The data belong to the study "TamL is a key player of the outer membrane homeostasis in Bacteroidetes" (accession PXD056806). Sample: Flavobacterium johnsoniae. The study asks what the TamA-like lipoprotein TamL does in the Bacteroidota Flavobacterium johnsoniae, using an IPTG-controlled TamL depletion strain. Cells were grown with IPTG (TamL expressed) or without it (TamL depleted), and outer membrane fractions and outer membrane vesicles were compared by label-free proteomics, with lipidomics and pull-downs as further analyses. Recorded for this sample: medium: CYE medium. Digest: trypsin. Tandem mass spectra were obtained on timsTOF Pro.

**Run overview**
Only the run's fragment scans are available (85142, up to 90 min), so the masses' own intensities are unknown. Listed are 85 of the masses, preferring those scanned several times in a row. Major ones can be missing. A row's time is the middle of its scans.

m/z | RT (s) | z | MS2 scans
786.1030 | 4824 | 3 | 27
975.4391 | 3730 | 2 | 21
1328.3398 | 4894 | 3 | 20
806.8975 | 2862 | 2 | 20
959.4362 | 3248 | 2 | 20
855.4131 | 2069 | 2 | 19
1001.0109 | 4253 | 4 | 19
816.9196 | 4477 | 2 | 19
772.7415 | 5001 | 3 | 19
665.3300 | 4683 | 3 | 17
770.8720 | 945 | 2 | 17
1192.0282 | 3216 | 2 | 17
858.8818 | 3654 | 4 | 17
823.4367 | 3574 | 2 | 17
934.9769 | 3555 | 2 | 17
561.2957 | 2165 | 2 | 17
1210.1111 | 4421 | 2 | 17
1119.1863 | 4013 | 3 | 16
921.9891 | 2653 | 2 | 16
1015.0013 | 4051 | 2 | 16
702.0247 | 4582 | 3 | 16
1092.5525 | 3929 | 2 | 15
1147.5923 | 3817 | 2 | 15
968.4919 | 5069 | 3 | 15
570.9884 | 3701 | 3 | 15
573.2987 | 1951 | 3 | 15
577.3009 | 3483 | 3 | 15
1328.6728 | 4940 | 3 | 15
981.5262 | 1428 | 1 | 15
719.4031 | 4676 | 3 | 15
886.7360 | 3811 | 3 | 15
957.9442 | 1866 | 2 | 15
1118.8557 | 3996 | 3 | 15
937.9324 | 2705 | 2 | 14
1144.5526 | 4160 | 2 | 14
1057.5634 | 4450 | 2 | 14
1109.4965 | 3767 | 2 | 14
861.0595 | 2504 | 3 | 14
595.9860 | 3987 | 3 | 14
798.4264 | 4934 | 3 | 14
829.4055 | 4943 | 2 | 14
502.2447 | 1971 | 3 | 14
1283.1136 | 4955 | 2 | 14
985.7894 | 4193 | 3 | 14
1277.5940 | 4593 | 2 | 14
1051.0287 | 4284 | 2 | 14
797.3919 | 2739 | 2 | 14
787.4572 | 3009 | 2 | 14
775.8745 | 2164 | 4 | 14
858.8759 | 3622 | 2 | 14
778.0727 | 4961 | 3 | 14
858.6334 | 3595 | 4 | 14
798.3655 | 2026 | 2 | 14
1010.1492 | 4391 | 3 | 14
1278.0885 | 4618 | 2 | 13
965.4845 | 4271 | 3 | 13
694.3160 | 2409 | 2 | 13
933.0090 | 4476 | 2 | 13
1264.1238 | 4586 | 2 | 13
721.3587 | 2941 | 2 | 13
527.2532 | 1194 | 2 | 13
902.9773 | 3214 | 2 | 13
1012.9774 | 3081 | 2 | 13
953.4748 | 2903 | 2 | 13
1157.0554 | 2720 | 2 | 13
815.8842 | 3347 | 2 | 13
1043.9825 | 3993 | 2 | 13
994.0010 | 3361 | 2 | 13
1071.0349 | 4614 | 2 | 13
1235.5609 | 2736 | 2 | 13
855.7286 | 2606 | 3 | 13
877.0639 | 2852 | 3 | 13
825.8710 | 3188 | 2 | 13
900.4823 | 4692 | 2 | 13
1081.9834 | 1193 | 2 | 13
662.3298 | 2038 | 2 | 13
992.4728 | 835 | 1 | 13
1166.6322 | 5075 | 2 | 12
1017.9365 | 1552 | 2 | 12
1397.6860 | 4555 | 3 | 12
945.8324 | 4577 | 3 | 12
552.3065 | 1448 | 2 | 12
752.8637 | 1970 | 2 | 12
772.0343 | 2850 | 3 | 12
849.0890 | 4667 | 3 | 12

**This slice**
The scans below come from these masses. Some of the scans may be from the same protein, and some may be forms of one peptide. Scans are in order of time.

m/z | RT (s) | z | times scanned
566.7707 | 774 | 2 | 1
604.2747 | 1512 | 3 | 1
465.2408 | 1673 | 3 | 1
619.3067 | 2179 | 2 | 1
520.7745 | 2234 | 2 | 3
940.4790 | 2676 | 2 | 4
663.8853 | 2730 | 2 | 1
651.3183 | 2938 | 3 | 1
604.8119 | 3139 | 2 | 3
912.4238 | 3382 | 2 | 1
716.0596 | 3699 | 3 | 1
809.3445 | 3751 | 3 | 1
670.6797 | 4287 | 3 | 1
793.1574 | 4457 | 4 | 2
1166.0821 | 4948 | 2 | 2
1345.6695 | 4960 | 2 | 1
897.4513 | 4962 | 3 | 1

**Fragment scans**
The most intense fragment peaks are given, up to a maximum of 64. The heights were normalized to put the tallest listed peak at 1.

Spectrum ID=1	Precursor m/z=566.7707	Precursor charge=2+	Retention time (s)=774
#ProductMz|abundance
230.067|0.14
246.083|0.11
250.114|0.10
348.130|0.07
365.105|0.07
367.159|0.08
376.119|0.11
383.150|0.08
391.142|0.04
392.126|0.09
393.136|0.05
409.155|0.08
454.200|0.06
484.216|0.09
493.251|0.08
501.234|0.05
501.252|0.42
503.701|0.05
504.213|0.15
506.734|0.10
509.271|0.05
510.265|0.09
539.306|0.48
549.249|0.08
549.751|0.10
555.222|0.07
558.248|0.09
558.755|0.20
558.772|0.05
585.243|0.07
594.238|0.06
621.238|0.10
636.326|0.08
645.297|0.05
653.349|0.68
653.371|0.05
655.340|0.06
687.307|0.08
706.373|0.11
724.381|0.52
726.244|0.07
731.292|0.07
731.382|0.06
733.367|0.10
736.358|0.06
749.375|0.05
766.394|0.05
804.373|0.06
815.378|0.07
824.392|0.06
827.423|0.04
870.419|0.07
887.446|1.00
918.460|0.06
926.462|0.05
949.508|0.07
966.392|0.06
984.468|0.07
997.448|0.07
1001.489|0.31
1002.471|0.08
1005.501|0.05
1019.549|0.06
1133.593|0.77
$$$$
Possible peptides:
1. MNYANHNLR (prob. 99%)
Ions assigned: y_4 539.306, y_5 +N 653.349, y_6 +A 724.381, y_7 +Y 887.446, y_8 +N 1001.489, y_8 2+ 501.252, b_3 +MNY 409.155, b_5 +AN 594.238, b_6 +H 731.292, y_5-NH3 636.326, y_7-NH3 870.419, y_8-NH3 984.468, b_3-H2O 391.142, b_3-NH3 392.126, precursor-NH3 2+ 558.248

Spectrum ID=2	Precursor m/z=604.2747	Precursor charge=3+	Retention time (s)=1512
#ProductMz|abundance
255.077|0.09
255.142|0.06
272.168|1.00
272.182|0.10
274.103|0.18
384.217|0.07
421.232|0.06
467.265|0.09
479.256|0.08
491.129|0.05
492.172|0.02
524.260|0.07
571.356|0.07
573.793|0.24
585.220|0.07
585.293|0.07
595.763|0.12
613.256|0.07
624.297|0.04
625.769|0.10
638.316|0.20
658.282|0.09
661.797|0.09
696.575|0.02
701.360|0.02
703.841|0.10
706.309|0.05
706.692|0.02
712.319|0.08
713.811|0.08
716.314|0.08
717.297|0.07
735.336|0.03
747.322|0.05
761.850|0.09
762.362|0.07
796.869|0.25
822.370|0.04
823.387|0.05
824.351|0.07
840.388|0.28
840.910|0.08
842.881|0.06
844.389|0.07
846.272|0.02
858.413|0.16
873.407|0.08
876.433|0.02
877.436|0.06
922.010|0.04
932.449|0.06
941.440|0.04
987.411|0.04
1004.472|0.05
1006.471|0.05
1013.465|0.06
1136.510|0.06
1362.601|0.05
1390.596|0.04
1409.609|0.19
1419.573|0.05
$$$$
Possible peptides: unassigned

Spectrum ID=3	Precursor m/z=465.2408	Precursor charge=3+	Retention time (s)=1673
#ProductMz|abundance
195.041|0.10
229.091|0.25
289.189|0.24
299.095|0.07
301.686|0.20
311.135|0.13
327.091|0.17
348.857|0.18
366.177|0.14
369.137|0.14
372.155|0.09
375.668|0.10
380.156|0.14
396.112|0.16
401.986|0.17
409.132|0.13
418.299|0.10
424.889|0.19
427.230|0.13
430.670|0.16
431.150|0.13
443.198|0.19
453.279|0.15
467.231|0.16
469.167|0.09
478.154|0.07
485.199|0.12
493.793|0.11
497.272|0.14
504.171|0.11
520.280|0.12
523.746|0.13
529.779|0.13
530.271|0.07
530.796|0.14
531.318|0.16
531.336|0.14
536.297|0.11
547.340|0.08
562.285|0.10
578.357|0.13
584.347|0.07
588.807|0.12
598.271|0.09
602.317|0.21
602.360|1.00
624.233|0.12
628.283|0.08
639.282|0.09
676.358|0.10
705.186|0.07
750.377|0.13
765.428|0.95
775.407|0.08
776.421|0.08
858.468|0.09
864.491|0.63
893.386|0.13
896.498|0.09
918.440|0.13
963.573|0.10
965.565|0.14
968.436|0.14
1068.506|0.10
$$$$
Possible peptides:
1. SDNNVVYADIKR (prob. 90%)
Ions assigned: y_4 531.318, y_5 +A 602.360, y_5 2+ 301.686, y_6 +Y 765.428, y_7 +V 864.491, y_8 +V 963.573, b_4 431.150, y_5-H2O 584.347, y_9-NH3 2+ 530.796, b_3-H2O 299.095, internal NNVV 427.230

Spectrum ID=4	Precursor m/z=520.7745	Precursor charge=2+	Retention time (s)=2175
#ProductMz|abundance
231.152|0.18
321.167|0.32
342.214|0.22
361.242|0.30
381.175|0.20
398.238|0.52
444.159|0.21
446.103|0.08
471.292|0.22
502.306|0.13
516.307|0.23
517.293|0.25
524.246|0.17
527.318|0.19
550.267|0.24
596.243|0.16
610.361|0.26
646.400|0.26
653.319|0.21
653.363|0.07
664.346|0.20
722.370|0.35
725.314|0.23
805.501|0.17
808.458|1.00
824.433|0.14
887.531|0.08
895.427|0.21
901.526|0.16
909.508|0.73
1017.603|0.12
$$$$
Possible peptides:
1. MTYQGVLTK (prob. 90%)
Ions assigned: y_3 +LTK 361.242, y_7 808.458, y_8 +T 909.508, internal QGVL 398.238

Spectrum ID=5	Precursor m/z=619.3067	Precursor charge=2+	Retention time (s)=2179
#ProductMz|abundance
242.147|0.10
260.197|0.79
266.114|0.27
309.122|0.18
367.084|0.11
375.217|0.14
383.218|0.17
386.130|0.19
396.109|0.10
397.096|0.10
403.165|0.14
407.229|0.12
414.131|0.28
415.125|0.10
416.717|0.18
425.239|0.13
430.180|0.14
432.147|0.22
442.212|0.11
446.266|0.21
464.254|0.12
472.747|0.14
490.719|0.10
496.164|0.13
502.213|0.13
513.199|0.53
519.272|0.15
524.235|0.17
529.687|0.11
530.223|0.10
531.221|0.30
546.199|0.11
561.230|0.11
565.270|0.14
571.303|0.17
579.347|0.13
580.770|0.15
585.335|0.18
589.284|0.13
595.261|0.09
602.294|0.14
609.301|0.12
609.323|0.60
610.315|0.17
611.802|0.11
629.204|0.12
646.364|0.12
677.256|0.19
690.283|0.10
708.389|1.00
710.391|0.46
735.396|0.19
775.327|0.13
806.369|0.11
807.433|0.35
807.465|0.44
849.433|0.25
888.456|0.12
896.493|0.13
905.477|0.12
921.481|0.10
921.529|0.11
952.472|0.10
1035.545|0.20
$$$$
Relative to scan 3, this peptide measures about 156.10 Da lighter. Shifted by that mass: that scan's y_4 to 375.217 (y_3 here), y_5 to 446.266 (y_4 here), y_6 to 609.323 (y_5 here), y_7 to 708.389 (y_6 here), y_8 to 807.465 (y_7 here).
Possible peptides:
1. SDNNVVYADIK (prob. 99%)
Ions assigned: y_2 +IK 260.197, y_3 +D 375.217, y_4 +A 446.266, y_5 +Y 609.323, y_6 +V 708.389, y_7 +V 807.465, y_9 +NN 1035.545, b_5 530.223, b_4-NH3 414.131, b_5-NH3 513.199, b_7-NH3 775.327

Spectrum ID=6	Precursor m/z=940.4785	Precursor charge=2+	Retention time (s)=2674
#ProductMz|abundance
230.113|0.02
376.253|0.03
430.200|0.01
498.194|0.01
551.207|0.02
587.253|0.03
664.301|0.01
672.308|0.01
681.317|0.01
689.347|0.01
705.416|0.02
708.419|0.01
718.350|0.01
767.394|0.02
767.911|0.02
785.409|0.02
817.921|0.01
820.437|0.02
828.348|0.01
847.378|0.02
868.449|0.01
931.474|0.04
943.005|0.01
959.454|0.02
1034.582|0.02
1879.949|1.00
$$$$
Possible peptides:
1. SGTTQEIEITDSELTKK (prob. 90%)
Ions assigned: y_3 +TKK 376.253, y_6 +SEL 705.416, y_7 +D 820.437, y_9 +IT 1034.582, y_13 2+ 767.394, y_14 2+ +T 817.921, y_15 2+ +T 868.449, b_9 959.454, precursor-H2O 2+ 931.474, precursor 1879.949

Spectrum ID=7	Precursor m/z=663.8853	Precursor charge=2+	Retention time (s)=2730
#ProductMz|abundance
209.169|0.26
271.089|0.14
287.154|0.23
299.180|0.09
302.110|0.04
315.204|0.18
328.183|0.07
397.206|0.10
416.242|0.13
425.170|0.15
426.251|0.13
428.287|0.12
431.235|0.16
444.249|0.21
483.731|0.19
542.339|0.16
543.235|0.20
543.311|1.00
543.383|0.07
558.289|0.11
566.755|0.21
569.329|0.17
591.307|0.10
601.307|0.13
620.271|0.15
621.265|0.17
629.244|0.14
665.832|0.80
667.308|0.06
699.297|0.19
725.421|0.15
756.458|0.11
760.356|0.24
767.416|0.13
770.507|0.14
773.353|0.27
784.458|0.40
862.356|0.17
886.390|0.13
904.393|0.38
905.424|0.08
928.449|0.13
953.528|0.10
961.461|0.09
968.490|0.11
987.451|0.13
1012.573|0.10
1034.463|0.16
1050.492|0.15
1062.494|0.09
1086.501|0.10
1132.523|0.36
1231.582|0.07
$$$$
Possible peptides:
1. SKVENLIPAEVK (prob. 90%)
Ions assigned: y_5 543.311, y_9 1012.573, b_3 +SKV 315.204, b_4 +E 444.249, b_5 +N 558.289, b_7 +LI 784.458, internal PAEV 397.206

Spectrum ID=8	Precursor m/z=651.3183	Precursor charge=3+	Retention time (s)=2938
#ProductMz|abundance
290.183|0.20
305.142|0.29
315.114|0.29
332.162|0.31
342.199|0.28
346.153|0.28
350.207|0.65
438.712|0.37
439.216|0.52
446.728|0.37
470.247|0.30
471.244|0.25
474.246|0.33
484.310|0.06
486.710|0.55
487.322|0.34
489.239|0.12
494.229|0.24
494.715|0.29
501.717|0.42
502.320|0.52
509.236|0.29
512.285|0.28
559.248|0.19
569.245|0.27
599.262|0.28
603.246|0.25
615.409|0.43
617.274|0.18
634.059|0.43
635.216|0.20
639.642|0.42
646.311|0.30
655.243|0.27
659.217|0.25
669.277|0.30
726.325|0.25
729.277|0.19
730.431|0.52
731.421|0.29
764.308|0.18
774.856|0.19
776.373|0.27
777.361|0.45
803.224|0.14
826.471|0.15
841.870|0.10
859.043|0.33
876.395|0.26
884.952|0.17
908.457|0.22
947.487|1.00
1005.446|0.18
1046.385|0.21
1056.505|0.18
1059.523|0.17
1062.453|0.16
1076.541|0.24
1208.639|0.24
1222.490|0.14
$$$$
Possible peptides:
1. KMLQC[+57.0215]NTEGC[+57.0215]DLILEK (prob. 99%)
Ions assigned: y_4 502.320, y_5 +L 615.409, y_6 +D 730.431, y_8 +GC[+57.0215] 947.487, y_8 2+ 474.246, y_9 +E 1076.541, y_11 2+ +NT 646.311, y_12 2+ +C[+57.0215] 726.325, b_7 876.395, b_7 2+ 438.712, b_8 +E 1005.446, b_9 +G 1062.453, b_10 +C[+57.0215] 1222.490, b_11 2+ +D 669.277, y_4-H2O 484.310, y_9-NH3 1059.523, b_8-H2O 2+ 494.229, b_8-NH3 2+ 494.715, b_10-NH3 2+ 603.246, internal DLI 342.199

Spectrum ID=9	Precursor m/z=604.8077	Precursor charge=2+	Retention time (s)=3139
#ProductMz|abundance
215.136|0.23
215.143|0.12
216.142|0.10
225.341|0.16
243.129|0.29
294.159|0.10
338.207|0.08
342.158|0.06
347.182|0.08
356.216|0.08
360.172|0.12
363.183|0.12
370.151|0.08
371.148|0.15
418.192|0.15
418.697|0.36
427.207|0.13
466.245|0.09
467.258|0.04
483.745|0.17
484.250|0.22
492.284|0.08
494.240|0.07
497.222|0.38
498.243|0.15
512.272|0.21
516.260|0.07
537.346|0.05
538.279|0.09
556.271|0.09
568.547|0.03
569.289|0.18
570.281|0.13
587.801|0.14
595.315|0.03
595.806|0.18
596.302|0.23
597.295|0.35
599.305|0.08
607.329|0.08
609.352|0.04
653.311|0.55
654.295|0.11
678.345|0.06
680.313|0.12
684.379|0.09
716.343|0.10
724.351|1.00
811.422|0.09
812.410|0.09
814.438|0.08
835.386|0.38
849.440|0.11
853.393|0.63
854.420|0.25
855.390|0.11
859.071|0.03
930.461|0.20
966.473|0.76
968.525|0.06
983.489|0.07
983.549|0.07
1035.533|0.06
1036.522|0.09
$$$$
Possible peptides: unassigned

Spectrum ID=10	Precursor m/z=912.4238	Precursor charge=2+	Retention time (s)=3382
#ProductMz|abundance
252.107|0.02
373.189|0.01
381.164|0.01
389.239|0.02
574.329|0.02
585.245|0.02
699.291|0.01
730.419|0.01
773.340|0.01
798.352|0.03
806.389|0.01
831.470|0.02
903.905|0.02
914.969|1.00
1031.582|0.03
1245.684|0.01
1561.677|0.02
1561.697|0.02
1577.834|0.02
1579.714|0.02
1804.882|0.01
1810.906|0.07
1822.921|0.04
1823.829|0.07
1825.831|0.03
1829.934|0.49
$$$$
Possible peptides:
1. MLQC[+57.0215]NTEGC[+57.0215]DLILEK (prob. 60%)
Ions assigned: y_3 +LEK 389.239, y_13 1579.714, b_3 +MLQ 373.189, y_13-H2O 1561.697, precursor-NH3 2+ 903.905, precursor 1823.829

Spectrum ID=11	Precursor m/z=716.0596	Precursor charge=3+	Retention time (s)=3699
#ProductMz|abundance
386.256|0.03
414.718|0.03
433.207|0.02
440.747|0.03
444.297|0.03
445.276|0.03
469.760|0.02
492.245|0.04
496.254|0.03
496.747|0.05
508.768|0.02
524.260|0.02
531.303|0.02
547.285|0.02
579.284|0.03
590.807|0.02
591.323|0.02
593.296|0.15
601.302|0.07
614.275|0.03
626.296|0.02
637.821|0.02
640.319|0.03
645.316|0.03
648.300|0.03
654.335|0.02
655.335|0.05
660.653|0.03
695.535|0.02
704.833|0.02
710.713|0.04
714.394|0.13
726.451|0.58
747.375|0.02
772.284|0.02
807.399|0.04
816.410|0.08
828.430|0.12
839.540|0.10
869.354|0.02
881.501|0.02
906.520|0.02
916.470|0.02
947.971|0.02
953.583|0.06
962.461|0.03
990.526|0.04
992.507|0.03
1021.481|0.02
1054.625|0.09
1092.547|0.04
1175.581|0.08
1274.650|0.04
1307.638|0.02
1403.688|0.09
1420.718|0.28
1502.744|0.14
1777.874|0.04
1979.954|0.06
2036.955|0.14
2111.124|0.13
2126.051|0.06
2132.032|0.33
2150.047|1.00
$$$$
Possible peptides:
1. RQTNTINYTTNLPLAQGIK (prob. 99%)
Ions assigned: y_4 445.276, y_7 +PLA 726.451, y_8 +L 839.540, y_9 +N 953.583, y_10 +T 1054.625, b_5 601.302, b_6 +I 714.394, b_7 +N 828.430, b_7 2+ 414.718, b_8 2+ +Y 496.254, b_9 +T 1092.547, b_11 +TN 1307.638, b_12 +L 1420.718, b_10-H2O 1175.581, b_11-H2O 2+ 645.316, b_12-NH3 1403.688, internal TINY 492.245

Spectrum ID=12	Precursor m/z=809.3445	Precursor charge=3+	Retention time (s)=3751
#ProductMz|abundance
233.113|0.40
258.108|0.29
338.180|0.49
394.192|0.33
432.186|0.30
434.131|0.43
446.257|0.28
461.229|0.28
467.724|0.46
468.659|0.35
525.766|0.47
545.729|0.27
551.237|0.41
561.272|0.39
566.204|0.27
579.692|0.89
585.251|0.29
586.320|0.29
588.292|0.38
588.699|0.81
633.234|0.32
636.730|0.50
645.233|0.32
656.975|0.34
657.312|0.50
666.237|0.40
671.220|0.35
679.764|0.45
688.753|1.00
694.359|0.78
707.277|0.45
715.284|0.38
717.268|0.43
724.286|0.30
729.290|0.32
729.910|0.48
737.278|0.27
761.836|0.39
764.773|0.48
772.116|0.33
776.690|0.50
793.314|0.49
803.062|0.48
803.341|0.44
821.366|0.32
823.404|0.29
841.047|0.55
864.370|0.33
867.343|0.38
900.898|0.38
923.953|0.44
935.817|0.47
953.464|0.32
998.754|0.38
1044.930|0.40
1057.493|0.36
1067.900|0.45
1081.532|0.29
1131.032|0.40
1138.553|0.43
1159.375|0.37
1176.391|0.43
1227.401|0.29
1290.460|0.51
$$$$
Possible peptides:
1. DHPSFC[+57.0215]DDDSISVQELNEYR (prob. 90%)
Ions assigned: y_2 +YR 338.180, y_5 +LNE 694.359, y_6 +E 823.404, y_8 2+ +VQ 525.766, b_10 1176.391, b_10 2+ 588.699, b_11 2+ +I 645.233, b_12 2+ +S 688.753, b_18 2+ 1044.930, y_7-NH3 2+ 467.724, b_10-H2O 2+ 579.692, b_12-H2O 2+ 679.764, b_13-H2O 2+ 729.290, b_14-H2O 2+ 793.314, precursor-H2O 3+ 803.341

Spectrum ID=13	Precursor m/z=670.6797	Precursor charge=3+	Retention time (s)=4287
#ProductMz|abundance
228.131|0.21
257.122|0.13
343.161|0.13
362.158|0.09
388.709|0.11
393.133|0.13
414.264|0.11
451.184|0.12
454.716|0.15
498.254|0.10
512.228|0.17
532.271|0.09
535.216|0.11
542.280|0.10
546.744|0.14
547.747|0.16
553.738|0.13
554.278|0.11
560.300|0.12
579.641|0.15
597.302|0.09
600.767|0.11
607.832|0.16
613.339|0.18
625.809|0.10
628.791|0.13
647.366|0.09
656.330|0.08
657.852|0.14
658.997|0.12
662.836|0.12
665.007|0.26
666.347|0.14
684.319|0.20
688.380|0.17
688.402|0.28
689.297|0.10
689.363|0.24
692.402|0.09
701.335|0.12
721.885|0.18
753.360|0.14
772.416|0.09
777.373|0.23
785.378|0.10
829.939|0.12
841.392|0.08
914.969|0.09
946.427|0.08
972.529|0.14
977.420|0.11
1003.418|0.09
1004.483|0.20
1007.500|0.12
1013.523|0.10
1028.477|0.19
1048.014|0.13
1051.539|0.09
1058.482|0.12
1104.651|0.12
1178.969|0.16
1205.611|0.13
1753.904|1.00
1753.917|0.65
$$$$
Possible peptides:
1. QQPDVEVIEHFGGGSGLLK (prob. 90%)
Ions assigned: y_8 688.402, y_10 +HF 972.529, y_12 2+ +IE 607.832, y_14 2+ +EV 721.885, y_17 +PDV 1753.917, b_2 +QQ 257.122, y_11-H2O 2+ 542.280, precursor-NH3 3+ 665.007

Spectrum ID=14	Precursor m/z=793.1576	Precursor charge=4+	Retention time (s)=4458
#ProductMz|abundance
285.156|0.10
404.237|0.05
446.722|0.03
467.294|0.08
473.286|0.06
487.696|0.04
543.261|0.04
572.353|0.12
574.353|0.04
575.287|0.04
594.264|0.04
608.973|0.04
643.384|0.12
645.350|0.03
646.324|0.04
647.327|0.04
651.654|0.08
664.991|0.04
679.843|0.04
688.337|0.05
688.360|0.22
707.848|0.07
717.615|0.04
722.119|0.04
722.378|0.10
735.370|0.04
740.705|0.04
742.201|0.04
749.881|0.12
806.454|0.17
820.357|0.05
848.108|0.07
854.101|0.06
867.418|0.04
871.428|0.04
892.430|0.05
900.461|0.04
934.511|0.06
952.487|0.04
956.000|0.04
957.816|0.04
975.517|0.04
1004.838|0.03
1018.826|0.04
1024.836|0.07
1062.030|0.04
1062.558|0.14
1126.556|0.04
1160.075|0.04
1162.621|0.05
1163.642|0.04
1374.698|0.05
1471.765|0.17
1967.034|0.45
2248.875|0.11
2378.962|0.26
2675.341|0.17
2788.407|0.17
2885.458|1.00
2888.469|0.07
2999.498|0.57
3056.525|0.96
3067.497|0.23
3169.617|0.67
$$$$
Possible peptides:
1. IGNPLDENNHVGPLIDTHAVEQYAVALNR (prob. 99%)
Ions assigned: y_4 473.286, y_5 +V 572.353, y_6 +A 643.384, y_7 +Y 806.454, y_8 +Q 934.511, y_10 +VE 1162.621, y_13 +THA 1471.765, y_18 1967.034, y_23 3+ 854.101, y_24 +D 2675.341, y_25 +L 2788.407, y_26 +P 2885.458, y_26 4+ 722.119, y_27 +N 2999.498, y_28 +G 3056.525, b_3 +IGN 285.156, b_18 3+ 646.324, y_18-NH3 2+ 975.517, precursor 3169.617

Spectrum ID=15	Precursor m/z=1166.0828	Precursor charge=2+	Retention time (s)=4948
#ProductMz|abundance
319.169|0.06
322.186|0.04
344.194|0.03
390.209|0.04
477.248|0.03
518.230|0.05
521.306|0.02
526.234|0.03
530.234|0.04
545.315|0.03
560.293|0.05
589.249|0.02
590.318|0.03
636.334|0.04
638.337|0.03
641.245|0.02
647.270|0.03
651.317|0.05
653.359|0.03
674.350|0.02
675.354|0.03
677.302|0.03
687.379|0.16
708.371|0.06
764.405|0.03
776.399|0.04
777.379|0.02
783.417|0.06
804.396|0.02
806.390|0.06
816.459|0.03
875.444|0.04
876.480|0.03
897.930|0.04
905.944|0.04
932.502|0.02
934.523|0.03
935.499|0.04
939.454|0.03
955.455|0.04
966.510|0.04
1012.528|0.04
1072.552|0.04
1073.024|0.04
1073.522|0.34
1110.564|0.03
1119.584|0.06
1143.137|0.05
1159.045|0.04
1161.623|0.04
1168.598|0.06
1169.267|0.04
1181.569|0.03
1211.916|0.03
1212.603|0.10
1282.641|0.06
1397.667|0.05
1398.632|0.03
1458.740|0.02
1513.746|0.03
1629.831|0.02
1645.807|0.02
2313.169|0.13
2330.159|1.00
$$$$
Possible peptides:
1. LFLFDQGIDYPFSTPLSASGR (prob. 99%)
Ions assigned: y_3 +SGR 319.169, y_4 +A 390.209, y_5 +S 477.248, y_6 +L 590.318, y_7 +P 687.379, y_9 +ST 875.444, y_11 +PF 1119.584, y_11 2+ 560.293, y_12 +Y 1282.641, y_13 +D 1397.667, y_17 2+ 905.944, b_4 521.306, b_5 +D 636.334, b_6 +Q 764.405, b_10 1212.603, b_7-NH3 804.396

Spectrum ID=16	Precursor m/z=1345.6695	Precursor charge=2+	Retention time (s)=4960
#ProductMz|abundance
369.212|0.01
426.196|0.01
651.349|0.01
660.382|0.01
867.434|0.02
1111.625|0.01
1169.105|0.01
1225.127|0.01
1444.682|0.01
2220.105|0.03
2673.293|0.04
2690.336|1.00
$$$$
Possible peptides:
1. ENNLPEGISC[+57.0215]LINGDYQIGELLTK (prob. 60%)
Ions assigned: y_6 660.382, y_20 2220.105, b_8 867.434, precursor 2690.336

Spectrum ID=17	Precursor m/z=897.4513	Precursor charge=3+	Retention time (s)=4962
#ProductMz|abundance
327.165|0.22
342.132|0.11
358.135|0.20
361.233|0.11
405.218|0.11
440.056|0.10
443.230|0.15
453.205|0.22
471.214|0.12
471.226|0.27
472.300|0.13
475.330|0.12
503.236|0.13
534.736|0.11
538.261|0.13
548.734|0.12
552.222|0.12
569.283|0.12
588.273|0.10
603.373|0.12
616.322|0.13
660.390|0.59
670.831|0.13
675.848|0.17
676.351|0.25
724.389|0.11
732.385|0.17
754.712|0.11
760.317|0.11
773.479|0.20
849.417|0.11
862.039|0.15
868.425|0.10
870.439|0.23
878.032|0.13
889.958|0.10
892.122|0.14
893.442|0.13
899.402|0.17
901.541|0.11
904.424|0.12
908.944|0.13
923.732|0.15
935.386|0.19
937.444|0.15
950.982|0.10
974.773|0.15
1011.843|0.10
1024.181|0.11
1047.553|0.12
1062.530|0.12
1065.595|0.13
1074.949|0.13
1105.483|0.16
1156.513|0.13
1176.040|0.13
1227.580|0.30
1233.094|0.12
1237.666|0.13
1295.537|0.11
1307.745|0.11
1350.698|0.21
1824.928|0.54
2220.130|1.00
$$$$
Possible peptides:
1. ENNLPEGISC[+57.0215]LINGDYQIGELLTK (prob. 90%)
Ions assigned: y_5 603.373, y_6 +G 660.390, y_7 +I 773.479, y_8 +Q 901.541, y_12 1350.698, y_12 2+ 675.848, y_13 2+ +I 732.385, y_20 2220.130, b_3 +ENN 358.135, b_4 +L 471.214, b_11 1227.580, y_9-NH3 1047.553, b_4-H2O 453.205, b_8-H2O 849.417, b_9-NH3 937.444, a_4 443.230, y_12 2+ 13C 676.351

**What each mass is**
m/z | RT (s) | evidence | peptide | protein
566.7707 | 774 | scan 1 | MNYANHNLR | PD-(D/E)XK nuclease superfamily protein (A5FDX0)
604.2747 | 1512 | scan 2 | not assigned | -
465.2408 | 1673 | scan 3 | SDNNVVYADIKR | Metal-dependent hydrolase, endonuclease/exonuclease/phosphatase family (A0A1M5KTS8)
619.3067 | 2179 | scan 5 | SDNNVVYADIK | Metal-dependent hydrolase, endonuclease/exonuclease/phosphatase family (A0A1M5KTS8)
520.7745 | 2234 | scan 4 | MTYQGVLTK | DUF2797 domain-containing protein (A0A1M6RII5)
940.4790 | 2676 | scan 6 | SGTTQEIEITDSELTKK | PD-(D/E)XK nuclease superfamily protein (A5FDX0)
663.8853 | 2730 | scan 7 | SKVENLIPAEVK | DUF2797 domain-containing protein (A0A1M6RII5)
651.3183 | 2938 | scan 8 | KMLQC[+57.0215]NTEGC[+57.0215]DLILEK | DUF2797 domain-containing protein (A0A1M6RII5)
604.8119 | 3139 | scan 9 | not assigned | -
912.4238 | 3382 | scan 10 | MLQC[+57.0215]NTEGC[+57.0215]DLILEK (uncertain) | DUF2797 domain-containing protein (A0A1M6RII5), if the peptide is right
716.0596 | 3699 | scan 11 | RQTNTINYTTNLPLAQGIK | aldehyde dehydrogenase (NAD(+)) (A0A1M6QA88)
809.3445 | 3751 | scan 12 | DHPSFC[+57.0215]DDDSISVQELNEYR | Uncharacterized membrane protein (A0A1M5P6I6)
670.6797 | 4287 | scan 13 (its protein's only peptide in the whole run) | QQPDVEVIEHFGGGSGLLK | Response regulator receiver protein (A0A1M6YHZ8) (rests on one peptide)
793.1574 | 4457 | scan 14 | IGNPLDENNHVGPLIDTHAVEQYAVALNR | aldehyde dehydrogenase (NAD(+)) (A0A1M6QA88)
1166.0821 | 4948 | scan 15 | LFLFDQGIDYPFSTPLSASGR | PD-(D/E)XK nuclease superfamily protein (A5FDX0)
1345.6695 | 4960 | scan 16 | ENNLPEGISC[+57.0215]LINGDYQIGELLTK (uncertain) | aldehyde dehydrogenase (NAD(+)) (A0A1M6QA88), if the peptide is right
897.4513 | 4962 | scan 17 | ENNLPEGISC[+57.0215]LINGDYQIGELLTK | aldehyde dehydrogenase (NAD(+)) (A0A1M6QA88)

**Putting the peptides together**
- Scans 1, 6 and 15: 3 peptides of PD-(D/E)XK nuclease superfamily protein (Fjoh_3587, A5FDX0). These scans cover residues 1-9, 182-202 and 302-318 of its 318 residues.
- Scans 3 and 5: 2 peptides of Metal-dependent hydrolase, endonuclease/exonuclease/phosphatase family (SAMN05444388_103191, A0A1M5KTS8). These scans cover residues 178-189 of its 340 residues.
- Scans 4, 7 and 8: 3 peptides of DUF2797 domain-containing protein (SAMN05444388_101198, A0A1M6RII5). These scans cover residues 1-9 and 168-195 of its 264 residues. Scan 10 may belong here too.
- Scans 11, 14 and 17: 3 peptides of aldehyde dehydrogenase (NAD(+)) (SAMN05444388_101725, A0A1M6QA88). These scans cover residues 213-236, 332-360 and 496-514 of its 517 residues. Scan 16 may belong here too.